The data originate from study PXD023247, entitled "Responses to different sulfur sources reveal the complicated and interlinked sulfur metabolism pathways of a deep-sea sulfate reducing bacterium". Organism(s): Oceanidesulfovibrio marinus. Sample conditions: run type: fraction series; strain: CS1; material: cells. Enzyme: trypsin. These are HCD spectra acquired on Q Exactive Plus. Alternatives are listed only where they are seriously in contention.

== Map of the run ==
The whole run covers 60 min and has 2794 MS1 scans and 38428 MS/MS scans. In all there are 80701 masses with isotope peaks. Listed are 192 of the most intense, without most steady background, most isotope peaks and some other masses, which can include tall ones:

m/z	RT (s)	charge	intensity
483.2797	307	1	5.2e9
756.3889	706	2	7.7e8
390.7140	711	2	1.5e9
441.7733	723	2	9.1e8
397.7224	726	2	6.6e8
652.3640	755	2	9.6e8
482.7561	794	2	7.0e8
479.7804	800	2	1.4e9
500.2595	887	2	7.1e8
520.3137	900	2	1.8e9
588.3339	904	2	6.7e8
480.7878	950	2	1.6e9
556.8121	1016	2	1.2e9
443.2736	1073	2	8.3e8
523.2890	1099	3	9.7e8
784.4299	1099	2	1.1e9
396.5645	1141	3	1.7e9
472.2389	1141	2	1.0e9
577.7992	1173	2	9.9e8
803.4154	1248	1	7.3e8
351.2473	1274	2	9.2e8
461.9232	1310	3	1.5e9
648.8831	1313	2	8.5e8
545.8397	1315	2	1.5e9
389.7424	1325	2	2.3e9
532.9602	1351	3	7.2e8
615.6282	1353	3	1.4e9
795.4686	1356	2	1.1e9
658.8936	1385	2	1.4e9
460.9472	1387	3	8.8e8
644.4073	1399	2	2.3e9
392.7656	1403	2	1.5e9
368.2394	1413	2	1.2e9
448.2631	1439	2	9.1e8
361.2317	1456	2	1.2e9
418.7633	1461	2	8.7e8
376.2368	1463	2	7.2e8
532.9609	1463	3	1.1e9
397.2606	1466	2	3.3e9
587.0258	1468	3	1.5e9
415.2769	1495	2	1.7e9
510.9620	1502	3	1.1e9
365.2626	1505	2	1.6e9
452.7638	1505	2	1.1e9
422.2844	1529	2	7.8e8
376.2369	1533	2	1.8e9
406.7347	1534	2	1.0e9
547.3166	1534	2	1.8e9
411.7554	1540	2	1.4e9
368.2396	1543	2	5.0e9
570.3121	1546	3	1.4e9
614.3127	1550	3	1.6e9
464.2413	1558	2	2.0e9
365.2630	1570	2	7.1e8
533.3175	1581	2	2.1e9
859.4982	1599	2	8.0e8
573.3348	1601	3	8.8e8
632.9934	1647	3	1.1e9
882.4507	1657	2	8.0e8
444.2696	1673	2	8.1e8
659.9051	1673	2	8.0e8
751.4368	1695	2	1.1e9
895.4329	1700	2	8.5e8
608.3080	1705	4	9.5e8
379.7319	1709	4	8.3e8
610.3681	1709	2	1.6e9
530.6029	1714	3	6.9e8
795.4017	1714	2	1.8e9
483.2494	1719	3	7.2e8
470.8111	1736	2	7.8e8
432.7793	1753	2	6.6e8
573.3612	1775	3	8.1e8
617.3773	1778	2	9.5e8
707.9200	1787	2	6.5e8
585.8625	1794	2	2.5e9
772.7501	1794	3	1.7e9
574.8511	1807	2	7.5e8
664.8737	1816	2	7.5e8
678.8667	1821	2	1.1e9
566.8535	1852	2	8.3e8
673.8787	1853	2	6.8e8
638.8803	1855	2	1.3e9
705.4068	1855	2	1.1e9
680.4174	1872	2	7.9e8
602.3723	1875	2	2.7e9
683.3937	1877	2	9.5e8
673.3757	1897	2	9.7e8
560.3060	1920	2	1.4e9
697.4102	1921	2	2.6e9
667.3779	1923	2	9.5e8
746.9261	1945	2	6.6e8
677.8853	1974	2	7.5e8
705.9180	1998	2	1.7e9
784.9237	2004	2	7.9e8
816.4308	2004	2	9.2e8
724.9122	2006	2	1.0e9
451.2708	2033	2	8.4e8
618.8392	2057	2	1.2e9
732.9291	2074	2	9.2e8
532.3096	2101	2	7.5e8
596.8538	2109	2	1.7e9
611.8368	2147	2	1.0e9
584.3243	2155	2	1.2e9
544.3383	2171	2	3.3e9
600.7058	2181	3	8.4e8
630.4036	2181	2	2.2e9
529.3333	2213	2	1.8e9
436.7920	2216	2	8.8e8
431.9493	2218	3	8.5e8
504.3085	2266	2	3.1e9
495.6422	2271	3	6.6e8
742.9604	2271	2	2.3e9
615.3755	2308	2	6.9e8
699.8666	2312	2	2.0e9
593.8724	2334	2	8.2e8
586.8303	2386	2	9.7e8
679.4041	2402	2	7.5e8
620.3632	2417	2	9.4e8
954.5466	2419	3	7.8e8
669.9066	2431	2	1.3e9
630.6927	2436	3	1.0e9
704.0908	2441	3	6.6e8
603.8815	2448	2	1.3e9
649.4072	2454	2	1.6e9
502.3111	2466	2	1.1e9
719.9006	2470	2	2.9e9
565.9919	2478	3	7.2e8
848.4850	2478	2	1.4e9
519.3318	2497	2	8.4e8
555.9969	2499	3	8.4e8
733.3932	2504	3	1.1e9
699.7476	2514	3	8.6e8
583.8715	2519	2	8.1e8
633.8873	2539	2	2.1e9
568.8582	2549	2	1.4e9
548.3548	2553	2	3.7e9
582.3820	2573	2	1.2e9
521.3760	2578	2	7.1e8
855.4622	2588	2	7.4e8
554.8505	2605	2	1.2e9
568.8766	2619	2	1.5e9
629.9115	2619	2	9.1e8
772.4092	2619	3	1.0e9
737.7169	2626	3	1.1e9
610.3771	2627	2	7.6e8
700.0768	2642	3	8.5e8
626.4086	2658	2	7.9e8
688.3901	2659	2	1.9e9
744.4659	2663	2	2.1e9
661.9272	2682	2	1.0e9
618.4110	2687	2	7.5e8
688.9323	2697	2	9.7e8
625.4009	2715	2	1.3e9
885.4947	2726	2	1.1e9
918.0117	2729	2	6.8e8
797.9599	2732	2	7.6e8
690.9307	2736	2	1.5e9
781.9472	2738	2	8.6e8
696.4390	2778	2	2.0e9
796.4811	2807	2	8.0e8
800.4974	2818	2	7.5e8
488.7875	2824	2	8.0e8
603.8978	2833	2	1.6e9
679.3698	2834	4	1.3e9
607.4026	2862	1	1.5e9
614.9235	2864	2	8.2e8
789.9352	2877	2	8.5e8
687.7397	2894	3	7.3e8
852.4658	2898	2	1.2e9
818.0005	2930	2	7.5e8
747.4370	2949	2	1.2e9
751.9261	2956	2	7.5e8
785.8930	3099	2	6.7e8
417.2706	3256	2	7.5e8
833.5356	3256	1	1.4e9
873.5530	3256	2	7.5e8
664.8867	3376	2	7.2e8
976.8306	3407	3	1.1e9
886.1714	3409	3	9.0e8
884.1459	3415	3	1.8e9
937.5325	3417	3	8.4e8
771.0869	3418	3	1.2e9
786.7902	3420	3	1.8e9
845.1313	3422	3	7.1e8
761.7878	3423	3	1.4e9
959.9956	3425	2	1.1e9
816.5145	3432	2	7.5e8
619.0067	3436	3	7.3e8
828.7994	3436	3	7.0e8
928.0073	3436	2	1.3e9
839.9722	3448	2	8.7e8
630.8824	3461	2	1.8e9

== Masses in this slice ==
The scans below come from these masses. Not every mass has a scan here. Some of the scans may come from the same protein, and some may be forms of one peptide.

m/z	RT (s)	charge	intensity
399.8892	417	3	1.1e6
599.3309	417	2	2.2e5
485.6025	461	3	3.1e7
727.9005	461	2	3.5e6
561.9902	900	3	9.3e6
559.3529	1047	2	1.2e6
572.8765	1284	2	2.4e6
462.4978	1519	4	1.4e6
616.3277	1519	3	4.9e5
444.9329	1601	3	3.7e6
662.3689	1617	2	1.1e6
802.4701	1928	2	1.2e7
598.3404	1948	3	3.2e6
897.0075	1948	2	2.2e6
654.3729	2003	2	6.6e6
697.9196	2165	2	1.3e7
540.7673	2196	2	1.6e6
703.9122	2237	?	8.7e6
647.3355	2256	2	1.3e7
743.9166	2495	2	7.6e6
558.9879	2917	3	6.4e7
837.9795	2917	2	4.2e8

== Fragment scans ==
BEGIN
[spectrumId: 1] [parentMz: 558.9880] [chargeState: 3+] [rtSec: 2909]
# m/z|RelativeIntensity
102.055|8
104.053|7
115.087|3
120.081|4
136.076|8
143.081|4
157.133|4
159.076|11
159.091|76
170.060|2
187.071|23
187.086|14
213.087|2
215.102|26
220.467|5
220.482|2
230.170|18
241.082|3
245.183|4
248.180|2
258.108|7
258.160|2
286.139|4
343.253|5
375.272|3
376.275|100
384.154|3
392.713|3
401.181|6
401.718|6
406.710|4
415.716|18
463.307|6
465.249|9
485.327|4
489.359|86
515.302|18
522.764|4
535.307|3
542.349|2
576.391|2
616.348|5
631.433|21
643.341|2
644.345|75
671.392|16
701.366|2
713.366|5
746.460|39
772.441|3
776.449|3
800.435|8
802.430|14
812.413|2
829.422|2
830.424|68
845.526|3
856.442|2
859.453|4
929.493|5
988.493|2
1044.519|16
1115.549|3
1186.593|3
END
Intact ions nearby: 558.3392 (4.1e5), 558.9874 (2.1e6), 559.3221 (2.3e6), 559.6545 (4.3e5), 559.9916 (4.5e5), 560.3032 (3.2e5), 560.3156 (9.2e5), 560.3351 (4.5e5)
Rank 1: (tmt)-IGDEWVDAALK(tmt)
Est. probability: 0.99
Fragment assignments: 376.275 = y1 | 489.359 = y2 | 159.091 = W immonium | 644.345 = b4 | 830.424 = b5 | 746.460 = y5 | 215.102 = VD internal | 187.071 = DA internal | 631.433 = y4 | 230.170 = intact tag | 515.302 = b3 | 1044.519 = b7 | 802.430 = a5 | 159.076 = DA-28 internal | 102.055 = E immonium | 258.108 = DAA internal | 401.181 = WVD internal | 616.348 = a4 | 929.493 = b6 | 343.253 = b1 | 286.139 = VDA internal | 245.183 = y2^2 | 143.081 = AA internal | 1186.593 = b9 | 115.087 = AA-28 internal | 1115.549 = b8 | 845.526 = y6 | 812.413 = b5-18

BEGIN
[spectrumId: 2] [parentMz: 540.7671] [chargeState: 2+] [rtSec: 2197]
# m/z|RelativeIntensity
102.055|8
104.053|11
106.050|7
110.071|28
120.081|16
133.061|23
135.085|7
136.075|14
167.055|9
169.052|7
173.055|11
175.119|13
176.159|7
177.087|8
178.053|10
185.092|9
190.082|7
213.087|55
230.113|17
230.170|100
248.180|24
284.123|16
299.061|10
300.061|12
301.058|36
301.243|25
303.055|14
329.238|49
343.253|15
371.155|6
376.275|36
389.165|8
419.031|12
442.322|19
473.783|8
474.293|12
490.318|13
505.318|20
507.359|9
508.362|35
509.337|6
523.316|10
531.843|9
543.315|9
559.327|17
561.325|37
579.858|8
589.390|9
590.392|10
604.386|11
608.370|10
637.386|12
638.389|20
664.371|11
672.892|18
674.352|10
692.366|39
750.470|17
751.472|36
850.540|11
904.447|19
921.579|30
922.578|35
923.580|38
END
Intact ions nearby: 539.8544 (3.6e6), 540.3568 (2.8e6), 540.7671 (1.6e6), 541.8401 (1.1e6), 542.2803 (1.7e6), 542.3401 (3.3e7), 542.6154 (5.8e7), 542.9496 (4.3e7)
Rank 1: (tmt)-IMSMPDAS
Est. probability: 0.99
Fragment assignments: 230.170 = intact tag | 692.366 = b4 | 561.325 = b3 | 904.447 = b6 | 343.253 = b1 | 474.293 = b2 | 664.371 = a4 | 104.053 = M immonium | 674.352 = b4-18 | 543.315 = b3-18 | 177.087 = y2 | 389.165 = y4 | 106.050 = y1 | 371.155 = y4-18

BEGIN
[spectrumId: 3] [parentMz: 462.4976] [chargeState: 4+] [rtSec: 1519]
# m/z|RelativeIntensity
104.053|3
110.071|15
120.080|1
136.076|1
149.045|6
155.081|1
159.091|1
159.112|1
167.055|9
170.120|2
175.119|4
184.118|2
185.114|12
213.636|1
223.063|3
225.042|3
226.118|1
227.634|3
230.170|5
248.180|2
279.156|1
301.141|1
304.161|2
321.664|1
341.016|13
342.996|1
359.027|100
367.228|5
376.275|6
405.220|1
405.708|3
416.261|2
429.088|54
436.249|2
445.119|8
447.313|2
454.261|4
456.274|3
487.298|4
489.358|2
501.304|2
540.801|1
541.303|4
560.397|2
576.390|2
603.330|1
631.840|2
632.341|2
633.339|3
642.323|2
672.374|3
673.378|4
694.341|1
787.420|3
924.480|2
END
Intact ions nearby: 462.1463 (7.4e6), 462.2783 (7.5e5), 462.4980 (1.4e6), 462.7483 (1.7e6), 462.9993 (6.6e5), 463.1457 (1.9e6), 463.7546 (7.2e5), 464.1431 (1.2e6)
Rank 1: (tmt)-HSMGPALHNWALQR
Est. probability: 0.99
Fragment assignments: 110.071 = H immonium | 230.170 = intact tag | 367.228 = b1 | 673.378 = y5 | 454.261 = b2 | 487.298 = y4 | 175.119 = y1 | 227.634 = b2^2 | 104.053 = M immonium | 787.420 = y6 | 405.708 = b6^2 | 416.261 = y3 | 632.341 = y11^2+i | 642.323 = b4 | 924.480 = y7 | 631.840 = y11^2 | 436.249 = b2-18 | 184.118 = b1^2 | 321.664 = b4^2 | 159.091 = W immonium | 603.330 = y10^2

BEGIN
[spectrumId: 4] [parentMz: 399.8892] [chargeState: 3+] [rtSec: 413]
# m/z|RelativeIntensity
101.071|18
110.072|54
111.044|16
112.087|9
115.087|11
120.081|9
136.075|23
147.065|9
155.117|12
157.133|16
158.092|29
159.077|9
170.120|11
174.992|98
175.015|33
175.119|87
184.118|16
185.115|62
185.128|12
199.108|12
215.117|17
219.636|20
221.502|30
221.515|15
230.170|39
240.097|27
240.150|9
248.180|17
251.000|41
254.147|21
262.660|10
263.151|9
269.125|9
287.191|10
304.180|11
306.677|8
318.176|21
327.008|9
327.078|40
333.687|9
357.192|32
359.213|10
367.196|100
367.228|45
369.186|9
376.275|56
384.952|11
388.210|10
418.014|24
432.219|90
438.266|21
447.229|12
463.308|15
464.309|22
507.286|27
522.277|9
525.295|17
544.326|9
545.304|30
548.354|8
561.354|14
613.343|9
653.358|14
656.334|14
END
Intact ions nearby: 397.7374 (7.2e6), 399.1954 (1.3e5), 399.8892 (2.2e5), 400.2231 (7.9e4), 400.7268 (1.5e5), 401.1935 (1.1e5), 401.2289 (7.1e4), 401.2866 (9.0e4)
Rank 1: (tmt)-HASQLGAER
Est. probability: 0.98
Fragment assignments: 432.219 = y4 | 175.119 = y1 | 110.072 = H immonium | 367.228 = b1 | 230.170 = intact tag | 545.304 = y5 | 158.092 = y1-17 | 507.286 = b3-18 | 438.266 = b2 | 318.176 = b4-18^2 | 254.147 = b3-18^2 | 219.636 = b2^2 | 101.071 = Q immonium | 525.295 = b3 | 184.118 = b1^2 | 656.334 = y6-17 | 653.358 = b4 | 112.087 = R-17 immonium | 263.151 = b3^2

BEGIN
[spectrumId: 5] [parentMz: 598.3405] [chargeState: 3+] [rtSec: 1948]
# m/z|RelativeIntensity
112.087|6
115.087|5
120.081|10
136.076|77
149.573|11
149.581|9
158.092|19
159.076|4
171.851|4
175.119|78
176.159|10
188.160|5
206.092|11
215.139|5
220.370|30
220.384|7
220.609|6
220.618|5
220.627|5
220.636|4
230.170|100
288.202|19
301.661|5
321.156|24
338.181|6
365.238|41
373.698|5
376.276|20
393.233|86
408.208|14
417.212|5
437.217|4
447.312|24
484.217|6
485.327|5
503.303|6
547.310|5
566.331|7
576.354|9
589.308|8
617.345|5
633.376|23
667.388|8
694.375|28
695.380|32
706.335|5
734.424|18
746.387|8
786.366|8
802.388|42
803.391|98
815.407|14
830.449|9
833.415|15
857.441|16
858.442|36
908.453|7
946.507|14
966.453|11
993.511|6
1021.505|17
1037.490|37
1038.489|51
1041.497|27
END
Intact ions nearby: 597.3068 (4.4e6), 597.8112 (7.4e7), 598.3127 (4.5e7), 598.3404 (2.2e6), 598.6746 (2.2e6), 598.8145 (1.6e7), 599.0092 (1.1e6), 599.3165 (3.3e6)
Rank 1: (tmt)-SSVNESLLTGEAK(tmt)
Est. probability: 0.99
Fragment assignments: 230.170 = intact tag | 447.312 = y2 | 633.376 = y4 | 376.276 = y1 | 734.424 = y5 | 833.415 = b6 | 946.507 = b7 | 815.407 = b6-18 | 576.354 = y3 | 746.387 = b5 | 503.303 = b3 | 617.345 = b4

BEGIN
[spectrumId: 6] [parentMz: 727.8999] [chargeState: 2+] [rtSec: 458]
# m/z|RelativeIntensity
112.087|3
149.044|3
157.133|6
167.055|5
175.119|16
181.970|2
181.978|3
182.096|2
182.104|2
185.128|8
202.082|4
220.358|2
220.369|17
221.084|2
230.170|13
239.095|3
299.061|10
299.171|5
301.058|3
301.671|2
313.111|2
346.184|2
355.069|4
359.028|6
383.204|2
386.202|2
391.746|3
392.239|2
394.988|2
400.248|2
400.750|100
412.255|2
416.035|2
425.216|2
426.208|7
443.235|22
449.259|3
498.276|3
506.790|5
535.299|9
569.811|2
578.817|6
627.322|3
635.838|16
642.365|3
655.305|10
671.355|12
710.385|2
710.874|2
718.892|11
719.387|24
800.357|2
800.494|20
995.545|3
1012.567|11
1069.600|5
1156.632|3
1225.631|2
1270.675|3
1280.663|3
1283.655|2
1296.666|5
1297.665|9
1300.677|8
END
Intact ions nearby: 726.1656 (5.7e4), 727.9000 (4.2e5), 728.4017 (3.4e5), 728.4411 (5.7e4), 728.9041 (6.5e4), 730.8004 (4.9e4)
Rank 1: IANSGPDK(tmt)PGNR
Est. probability: 0.99
Fragment assignments: 719.387 = precursor-17^2 | 443.235 = y4 | 800.494 = y5 | 175.119 = y1 | 635.838 = y10^2 | 230.170 = intact tag | 671.355 = y11^2 | 1012.567 = b8 | 718.892 = precursor-18^2 | 655.305 = b7 | 535.299 = y8^2 | 185.128 = b2 | 426.208 = y4-17 | 157.133 = a2 | 578.817 = y9^2 | 299.171 = b3 | 1069.600 = y8 | 506.790 = b8^2 | 202.082 = NS internal | 1280.663 = b11 | 112.087 = R-17 immonium | 995.545 = b8-17 | 627.322 = y10-17^2 | 1156.632 = y9 | 498.276 = b8-17^2 | 1270.675 = y10 | 449.259 = y6-18^2 | 386.202 = b4 | 569.811 = y9-18^2 | 346.184 = y3 | 425.216 = b5-18

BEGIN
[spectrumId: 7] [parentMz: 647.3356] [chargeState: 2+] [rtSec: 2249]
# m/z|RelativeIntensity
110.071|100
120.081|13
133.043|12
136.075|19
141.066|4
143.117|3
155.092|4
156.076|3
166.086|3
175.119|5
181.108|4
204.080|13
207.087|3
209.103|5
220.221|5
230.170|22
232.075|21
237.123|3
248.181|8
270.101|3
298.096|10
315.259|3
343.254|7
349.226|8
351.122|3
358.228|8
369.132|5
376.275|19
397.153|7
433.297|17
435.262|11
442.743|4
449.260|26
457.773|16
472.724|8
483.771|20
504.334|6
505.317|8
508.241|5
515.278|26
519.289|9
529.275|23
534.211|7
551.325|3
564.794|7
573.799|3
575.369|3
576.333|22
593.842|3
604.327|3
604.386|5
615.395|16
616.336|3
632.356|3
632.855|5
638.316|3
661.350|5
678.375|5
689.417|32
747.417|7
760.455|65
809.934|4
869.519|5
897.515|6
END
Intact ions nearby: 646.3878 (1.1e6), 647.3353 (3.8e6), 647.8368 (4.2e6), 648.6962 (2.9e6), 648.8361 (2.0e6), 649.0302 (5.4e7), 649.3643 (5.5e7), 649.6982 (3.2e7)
Rank 1: (tmt)-QFAIAHC(cam)AF
Est. probability: 0.99
Fragment assignments: 110.071 = H immonium | 760.455 = b5 | 689.417 = b4 | 449.260 = b6^2 | 529.275 = b7^2 | 230.170 = intact tag | 576.333 = b3 | 232.075 = C(cam)A internal | 204.080 = C(cam)A-28 internal | 120.081 = F immonium | 133.043 = C(cam) immonium | 298.096 = HC(cam) internal | 358.228 = b1 | 534.211 = y4 | 564.794 = b8^2 | 397.153 = y3 | 897.515 = b6 | 209.103 = AH internal | 369.132 = AHC(cam) internal | 869.519 = a6 | 181.108 = AH-28 internal | 237.123 = y2 | 270.101 = HC(cam)-28 internal | 166.086 = y1

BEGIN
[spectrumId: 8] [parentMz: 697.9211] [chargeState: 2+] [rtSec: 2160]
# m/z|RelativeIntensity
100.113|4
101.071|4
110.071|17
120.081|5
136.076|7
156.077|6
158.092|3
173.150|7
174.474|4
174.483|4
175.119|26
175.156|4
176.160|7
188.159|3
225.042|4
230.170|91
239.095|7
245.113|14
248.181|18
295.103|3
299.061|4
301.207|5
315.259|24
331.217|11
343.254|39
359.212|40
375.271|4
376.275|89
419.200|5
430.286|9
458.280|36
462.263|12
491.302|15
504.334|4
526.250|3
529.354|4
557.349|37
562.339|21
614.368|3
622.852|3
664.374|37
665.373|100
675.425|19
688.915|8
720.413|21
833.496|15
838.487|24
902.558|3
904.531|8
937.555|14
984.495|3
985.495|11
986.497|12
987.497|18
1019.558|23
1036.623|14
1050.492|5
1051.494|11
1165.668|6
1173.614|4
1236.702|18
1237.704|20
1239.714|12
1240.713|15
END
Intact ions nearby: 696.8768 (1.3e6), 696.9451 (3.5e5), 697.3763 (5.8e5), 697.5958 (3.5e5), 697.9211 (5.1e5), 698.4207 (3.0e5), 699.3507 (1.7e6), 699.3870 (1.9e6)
Rank 1: (tmt)-EVVYLADK(tmt)
Est. probability: 0.99
Fragment assignments: 230.170 = intact tag | 376.275 = y1 | 359.212 = b1 | 557.349 = b3 | 458.280 = b2 | 838.487 = y5 | 1019.558 = b7 | 562.339 = y3 | 720.413 = b4 | 675.425 = y4 | 833.496 = b5 | 491.302 = y2 | 937.555 = y6 | 1036.623 = y7 | 331.217 = a1 | 430.286 = a2 | 688.915 = precursor-18^2 | 904.531 = b6 | 136.076 = Y immonium | 529.354 = a3

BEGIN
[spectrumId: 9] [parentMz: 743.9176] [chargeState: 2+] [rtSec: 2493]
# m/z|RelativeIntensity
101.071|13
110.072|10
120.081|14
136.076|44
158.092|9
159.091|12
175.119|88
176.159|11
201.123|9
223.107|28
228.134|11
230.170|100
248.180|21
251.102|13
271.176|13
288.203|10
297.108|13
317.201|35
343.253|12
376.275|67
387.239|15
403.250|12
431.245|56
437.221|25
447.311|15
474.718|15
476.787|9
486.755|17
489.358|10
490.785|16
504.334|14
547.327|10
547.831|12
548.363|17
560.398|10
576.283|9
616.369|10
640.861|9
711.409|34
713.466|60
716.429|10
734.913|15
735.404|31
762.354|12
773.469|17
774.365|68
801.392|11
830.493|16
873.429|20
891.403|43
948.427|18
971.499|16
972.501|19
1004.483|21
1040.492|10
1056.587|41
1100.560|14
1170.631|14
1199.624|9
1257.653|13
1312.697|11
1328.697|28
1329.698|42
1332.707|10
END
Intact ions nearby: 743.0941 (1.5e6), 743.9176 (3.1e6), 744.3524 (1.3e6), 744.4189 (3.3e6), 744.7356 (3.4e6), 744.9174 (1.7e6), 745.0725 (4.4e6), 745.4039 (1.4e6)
Rank 1: (tmt)-SNPMDVVQVIR
Est. probability: 0.99
Fragment assignments: 230.170 = intact tag | 175.119 = y1 | 774.365 = b5 | 713.466 = y6 | 431.245 = b2 | 1056.587 = y9 | 317.201 = b1 | 735.404 = precursor-17^2 | 873.429 = b6 | 972.501 = b7 | 734.913 = precursor-18^2 | 1170.631 = y10 | 1100.560 = b8 | 101.071 = Q immonium | 271.176 = y2-17 | 403.250 = a2 | 288.203 = y2 | 158.092 = y1-17 | 1199.624 = b9
Apparently also in the isolation window: (tmt)-VNDQDM(ox)ILDIGPQTAK(tmt), 3+, precursor 744.74. Ions: 376.275 = y1 | 447.311 = y2 | 548.363 = y3 | 773.469 = y5 | 801.392 = b5 | 830.493 = y6 | 948.427 = b6

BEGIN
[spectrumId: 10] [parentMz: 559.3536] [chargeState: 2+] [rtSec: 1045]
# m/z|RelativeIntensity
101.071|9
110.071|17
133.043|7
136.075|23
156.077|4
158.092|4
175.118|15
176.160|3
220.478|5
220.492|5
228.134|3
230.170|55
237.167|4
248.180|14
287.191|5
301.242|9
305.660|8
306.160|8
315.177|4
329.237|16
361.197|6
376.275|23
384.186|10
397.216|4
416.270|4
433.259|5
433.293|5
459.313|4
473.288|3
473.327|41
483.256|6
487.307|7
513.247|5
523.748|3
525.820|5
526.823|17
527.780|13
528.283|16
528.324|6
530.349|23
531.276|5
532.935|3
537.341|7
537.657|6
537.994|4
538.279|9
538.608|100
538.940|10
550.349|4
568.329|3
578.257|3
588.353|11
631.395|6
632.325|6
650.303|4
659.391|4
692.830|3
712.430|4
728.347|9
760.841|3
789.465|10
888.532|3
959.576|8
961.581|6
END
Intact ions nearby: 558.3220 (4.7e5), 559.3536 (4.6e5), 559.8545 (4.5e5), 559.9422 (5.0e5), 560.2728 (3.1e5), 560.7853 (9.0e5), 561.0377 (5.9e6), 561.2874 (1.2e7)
Rank 1: (tmt)-VSATPGK(tmt)
Est. probability: 0.99
Fragment assignments: 230.170 = intact tag | 376.275 = y1 | 530.349 = y3 | 329.237 = b1 | 588.353 = b4 | 789.465 = y6 | 301.242 = a1 | 487.307 = b3 | 631.395 = y4 | 433.293 = y2 | 416.270 = b2 | 550.349 = precursor-18^2 | 459.313 = a3

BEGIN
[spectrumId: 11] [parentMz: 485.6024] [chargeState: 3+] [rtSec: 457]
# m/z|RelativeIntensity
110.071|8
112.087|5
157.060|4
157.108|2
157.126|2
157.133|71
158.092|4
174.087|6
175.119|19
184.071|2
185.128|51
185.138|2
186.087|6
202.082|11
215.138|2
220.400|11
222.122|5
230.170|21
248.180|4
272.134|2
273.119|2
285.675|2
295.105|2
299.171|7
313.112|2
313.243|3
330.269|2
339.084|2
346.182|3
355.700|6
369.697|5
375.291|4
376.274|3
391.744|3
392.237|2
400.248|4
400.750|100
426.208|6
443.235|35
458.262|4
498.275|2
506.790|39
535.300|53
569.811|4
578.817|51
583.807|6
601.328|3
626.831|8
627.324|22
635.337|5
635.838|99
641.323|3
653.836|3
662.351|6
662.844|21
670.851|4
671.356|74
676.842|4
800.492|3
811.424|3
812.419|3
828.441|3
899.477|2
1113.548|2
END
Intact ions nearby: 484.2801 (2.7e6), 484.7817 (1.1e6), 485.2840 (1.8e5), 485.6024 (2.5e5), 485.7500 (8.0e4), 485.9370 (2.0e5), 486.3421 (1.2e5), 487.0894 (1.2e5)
The same neutral mass as scan 6, in a different charge state and at about the same time. Shared peaks include that scan's y1, y3, y4, y5, y8^2, y9^2, y10^2 and y11^2.
Rank 1: IANSGPDK(tmt)PGNR
Est. probability: 0.99
Fragment assignments: 400.750 = y5^2 | 635.838 = y10^2 | 671.356 = y11^2 | 157.133 = a2 | 535.300 = y8^2 | 185.128 = b2 | 578.817 = y9^2 | 506.790 = b8^2 | 443.235 = y4 | 627.324 = y10-17^2 | 662.844 = y11-17^2 | 230.170 = intact tag | 175.119 = y1 | 202.082 = NS internal | 626.831 = y10-18^2 | 299.171 = b3 | 426.208 = y4-17 | 662.351 = y11-18^2 | 174.087 = NS-28 internal | 186.087 = AN internal | 222.122 = y4^2 | 112.087 = R-17 immonium | 158.092 = y1-17 | 458.262 = y6^2 | 569.811 = y9-18^2 | 346.182 = y3 | 800.492 = y5 | 273.119 = ANS internal | 498.275 = b8-17^2 | 392.237 = y5-17^2 | 157.108 = y1-18 | 184.071 = NS-18 internal | 272.134 = y2-17

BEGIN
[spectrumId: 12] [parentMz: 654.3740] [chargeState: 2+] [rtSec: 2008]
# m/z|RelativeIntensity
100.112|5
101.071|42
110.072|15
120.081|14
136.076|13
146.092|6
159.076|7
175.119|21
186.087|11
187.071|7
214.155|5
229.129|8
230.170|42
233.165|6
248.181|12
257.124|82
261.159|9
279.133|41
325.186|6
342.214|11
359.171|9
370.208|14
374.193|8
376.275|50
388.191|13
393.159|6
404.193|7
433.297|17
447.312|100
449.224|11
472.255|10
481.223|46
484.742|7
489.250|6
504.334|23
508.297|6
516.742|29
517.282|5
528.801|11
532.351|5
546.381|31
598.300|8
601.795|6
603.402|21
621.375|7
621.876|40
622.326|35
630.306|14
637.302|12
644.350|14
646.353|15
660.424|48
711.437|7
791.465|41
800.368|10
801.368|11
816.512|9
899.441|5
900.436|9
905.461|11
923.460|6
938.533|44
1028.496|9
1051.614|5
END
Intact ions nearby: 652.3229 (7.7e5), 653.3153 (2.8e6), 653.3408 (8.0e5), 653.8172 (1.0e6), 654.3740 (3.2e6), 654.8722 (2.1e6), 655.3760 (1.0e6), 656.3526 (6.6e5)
Rank 1: AGQIFMNVAK(tmt)
Est. probability: 0.99
Fragment assignments: 447.312 = y2 | 257.124 = b3 | 376.275 = y1 | 660.424 = y4 | 938.533 = y6 | 230.170 = intact tag | 101.071 = a2 | 791.465 = y5 | 546.381 = y3 | 370.208 = b4 | 120.081 = F immonium | 630.306 = b6-18 | 186.087 = GQ internal | 342.214 = a4 | 261.159 = IF internal | 229.129 = a3 | 393.159 = FMN internal | 233.165 = IF-28 internal | 517.282 = b5 | 1051.614 = y7

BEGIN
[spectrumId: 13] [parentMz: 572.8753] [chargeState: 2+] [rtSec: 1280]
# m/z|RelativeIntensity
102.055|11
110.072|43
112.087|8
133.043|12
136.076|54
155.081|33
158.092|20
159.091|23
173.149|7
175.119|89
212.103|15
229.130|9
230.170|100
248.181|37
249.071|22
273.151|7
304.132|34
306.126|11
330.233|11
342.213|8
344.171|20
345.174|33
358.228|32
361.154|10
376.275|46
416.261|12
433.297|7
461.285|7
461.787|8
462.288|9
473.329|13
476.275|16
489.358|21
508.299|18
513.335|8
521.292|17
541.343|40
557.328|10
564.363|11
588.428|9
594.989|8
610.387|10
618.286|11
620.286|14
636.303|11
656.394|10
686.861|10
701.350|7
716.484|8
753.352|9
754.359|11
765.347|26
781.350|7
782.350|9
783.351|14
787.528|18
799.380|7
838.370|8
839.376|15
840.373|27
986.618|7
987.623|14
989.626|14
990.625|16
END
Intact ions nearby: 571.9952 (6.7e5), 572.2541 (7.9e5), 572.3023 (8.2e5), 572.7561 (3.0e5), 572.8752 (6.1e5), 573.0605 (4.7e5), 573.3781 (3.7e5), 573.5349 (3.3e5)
Rank 1: (tmt)-QAVAGLK(tmt)
Est. probability: 0.90
Fragment assignments: 230.170 = intact tag | 376.275 = y1 | 358.228 = b1 | 489.358 = y2 | 787.528 = y6 | 330.233 = a1 | 564.363 = precursor-17^2 | 656.394 = b5 | 716.484 = y5

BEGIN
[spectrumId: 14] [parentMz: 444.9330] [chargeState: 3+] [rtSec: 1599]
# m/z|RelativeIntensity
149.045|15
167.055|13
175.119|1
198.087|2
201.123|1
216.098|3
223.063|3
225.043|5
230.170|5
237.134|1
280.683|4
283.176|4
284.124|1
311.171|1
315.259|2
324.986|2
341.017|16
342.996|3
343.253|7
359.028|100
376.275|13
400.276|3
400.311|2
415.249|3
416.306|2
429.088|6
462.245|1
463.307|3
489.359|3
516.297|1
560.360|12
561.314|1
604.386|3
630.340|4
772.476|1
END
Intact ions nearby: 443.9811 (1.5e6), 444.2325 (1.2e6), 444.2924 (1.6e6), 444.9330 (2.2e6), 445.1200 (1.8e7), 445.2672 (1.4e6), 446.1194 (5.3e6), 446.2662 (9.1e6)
Rank 1: NPIHVPADLK(tmt)
Est. probability: 0.85
Fragment assignments: 376.275 = y1 | 230.170 = intact tag | 489.359 = y2 | 604.386 = y3 | 561.314 = b5 | 462.245 = b4 | 772.476 = y5

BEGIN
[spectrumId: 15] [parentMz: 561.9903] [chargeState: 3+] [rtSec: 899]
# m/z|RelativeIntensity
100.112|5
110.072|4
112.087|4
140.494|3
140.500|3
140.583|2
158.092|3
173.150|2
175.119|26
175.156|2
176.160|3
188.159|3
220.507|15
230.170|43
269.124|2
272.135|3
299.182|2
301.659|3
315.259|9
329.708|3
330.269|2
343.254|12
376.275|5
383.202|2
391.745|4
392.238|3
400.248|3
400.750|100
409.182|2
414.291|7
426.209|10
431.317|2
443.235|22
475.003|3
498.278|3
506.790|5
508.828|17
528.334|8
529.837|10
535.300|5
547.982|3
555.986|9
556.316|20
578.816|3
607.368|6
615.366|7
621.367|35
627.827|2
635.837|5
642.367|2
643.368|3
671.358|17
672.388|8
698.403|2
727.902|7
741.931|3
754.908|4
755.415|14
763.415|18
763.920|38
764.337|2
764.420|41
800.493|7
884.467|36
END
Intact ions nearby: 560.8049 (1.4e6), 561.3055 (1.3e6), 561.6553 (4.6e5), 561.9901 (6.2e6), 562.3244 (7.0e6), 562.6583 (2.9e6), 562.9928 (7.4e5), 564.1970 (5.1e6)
Compared with scan 11, this peptide measures about 229.16 Da heavier. Shared peaks include that scan's y1, y4, y5, y5^2, y8^2, y9^2, y10^2 and y11^2. Moved by the same mass, divided by the ion's charge: scan 11's b2 to 414.291, b3 to 528.334, b8^2 to 621.367.
Rank 1: (tmt)-IANSGPDK(tmt)PGNR
Est. probability: 0.99
Fragment assignments: 400.750 = y5^2 | 230.170 = intact tag | 884.467 = b7 | 621.367 = b8^2 | 175.119 = y1 | 443.235 = y4 | 556.316 = precursor-17^3 | 671.358 = y11^2 | 343.254 = b1 | 426.209 = y4-17 | 555.986 = precursor-18^3 | 315.259 = a1 | 672.388 = b5 | 528.334 = b3 | 615.366 = b4 | 414.291 = b2 | 800.493 = y5 | 535.300 = y8^2 | 506.790 = y7^2 | 635.837 = y10^2 | 112.087 = R-17 immonium | 578.816 = y9^2 | 158.092 = y1-17 | 392.238 = y5-17^2 | 272.135 = y2-17 | 498.278 = y7-17^2 | 698.403 = b10^2 | 269.124 = PGN internal

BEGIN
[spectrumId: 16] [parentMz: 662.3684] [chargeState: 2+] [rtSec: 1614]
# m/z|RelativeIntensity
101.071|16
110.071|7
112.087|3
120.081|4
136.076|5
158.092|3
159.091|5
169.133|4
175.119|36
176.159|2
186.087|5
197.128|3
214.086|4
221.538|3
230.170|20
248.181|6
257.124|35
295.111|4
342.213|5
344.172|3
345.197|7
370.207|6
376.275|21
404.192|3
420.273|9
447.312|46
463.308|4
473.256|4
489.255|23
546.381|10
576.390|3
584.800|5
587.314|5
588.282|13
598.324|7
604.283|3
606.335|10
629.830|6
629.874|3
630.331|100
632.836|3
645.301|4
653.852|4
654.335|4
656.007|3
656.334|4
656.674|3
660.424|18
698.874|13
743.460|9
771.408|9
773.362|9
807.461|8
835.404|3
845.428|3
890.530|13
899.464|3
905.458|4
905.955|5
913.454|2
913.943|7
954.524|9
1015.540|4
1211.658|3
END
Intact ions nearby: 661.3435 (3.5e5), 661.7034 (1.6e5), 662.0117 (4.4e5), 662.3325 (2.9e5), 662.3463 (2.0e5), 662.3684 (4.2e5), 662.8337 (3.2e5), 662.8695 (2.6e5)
Relative to scan 12, the neutral mass is about 15.99 Da heavier. Shared peaks include scan 12's b3, b4, y1, y2, y3 and y4. Moved by the same mass: that scan's y5 to 807.461, y6 to 954.524.
Rank 1: AGQIFM(ox)NVAK(tmt)
Est. probability: 0.99
Fragment assignments: 447.312 = y2 | 257.124 = b3 | 376.275 = y1 | 230.170 = intact tag | 660.424 = y4 | 101.071 = a2 | 890.530 = y6-64 | 546.381 = y3 | 743.460 = y5-64 | 954.524 = y6 | 807.461 = y5 | 370.207 = b4 | 342.213 = a4 | 120.081 = F immonium | 653.852 = precursor-17^2

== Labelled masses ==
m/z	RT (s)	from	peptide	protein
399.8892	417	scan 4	(tmt)-HASQLGAER	C4-dicarboxylate ABC transporter substrate-binding protein (A0A6P1ZLW4)
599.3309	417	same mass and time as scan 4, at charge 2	(tmt)-HASQLGAER	C4-dicarboxylate ABC transporter substrate-binding protein (A0A6P1ZLW4)
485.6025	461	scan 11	IANSGPDK(tmt)PGNR	C4-dicarboxylate ABC transporter substrate-binding protein (A0A6P1ZLW4)
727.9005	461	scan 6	IANSGPDK(tmt)PGNR	C4-dicarboxylate ABC transporter substrate-binding protein (A0A6P1ZLW4)
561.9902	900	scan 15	(tmt)-IANSGPDK(tmt)PGNR	C4-dicarboxylate ABC transporter substrate-binding protein (A0A6P1ZLW4)
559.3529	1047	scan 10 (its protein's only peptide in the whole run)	(tmt)-VSATPGK(tmt)	engB (rests on one peptide)
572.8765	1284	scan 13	(tmt)-QAVAGLK(tmt)	Copper-translocating P-type ATPase (A0A6M4XHI9)
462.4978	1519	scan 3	(tmt)-HSMGPALHNWALQR	aroE
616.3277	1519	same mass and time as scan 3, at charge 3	(tmt)-HSMGPALHNWALQR	aroE
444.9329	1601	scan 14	NPIHVPADLK(tmt)	C4-dicarboxylate ABC transporter substrate-binding protein (A0A6P1ZLW4)
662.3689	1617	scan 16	AGQIFM(ox)NVAK(tmt)	C4-dicarboxylate ABC transporter substrate-binding protein (A0A6P1ZLW4)
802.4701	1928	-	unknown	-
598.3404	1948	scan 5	(tmt)-SSVNESLLTGEAK(tmt)	Copper-translocating P-type ATPase (A0A6M4XHI9)
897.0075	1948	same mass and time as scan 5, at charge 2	(tmt)-SSVNESLLTGEAK(tmt)	Copper-translocating P-type ATPase (A0A6M4XHI9)
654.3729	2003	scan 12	AGQIFMNVAK(tmt)	C4-dicarboxylate ABC transporter substrate-binding protein (A0A6P1ZLW4)
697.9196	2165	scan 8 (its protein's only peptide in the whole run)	(tmt)-EVVYLADK(tmt)	HD domain-containing protein (A0ABX6NK21) (rests on one peptide)
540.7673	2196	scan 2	(tmt)-IMSMPDAS	Copper-translocating P-type ATPase (A0A6M4XHI9)
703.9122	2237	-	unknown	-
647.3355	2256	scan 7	(tmt)-QFAIAHC(cam)AF	C4-dicarboxylate ABC transporter substrate-binding protein (A0A6P1ZLW4)
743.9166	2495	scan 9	(tmt)-SNPMDVVQVIR	Copper-translocating P-type ATPase (A0A6M4XHI9)
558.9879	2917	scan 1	(tmt)-IGDEWVDAALK(tmt)	C4-dicarboxylate ABC transporter substrate-binding protein (A0A6P1ZLW4)
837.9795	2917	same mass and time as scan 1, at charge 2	(tmt)-IGDEWVDAALK(tmt)	C4-dicarboxylate ABC transporter substrate-binding protein (A0A6P1ZLW4)

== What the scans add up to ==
- Scans 1, 4, 6, 7, 11, 12, 14, 15 and 16: 6 peptides of C4-dicarboxylate ABC transporter substrate-binding protein (DQK91_02430, A0A6P1ZLW4). These scans cover residues 30-41, 45-54, 67-75, 158-167, 265-273 and 319-329 of its 362 residues.
- Scans 2, 5, 9 and 13: 4 peptides of Copper-translocating P-type ATPase (DQK91_18385, A0A6M4XHI9). These scans cover residues 184-196, 474-480, 572-582 and 642-649 of its 649 residues.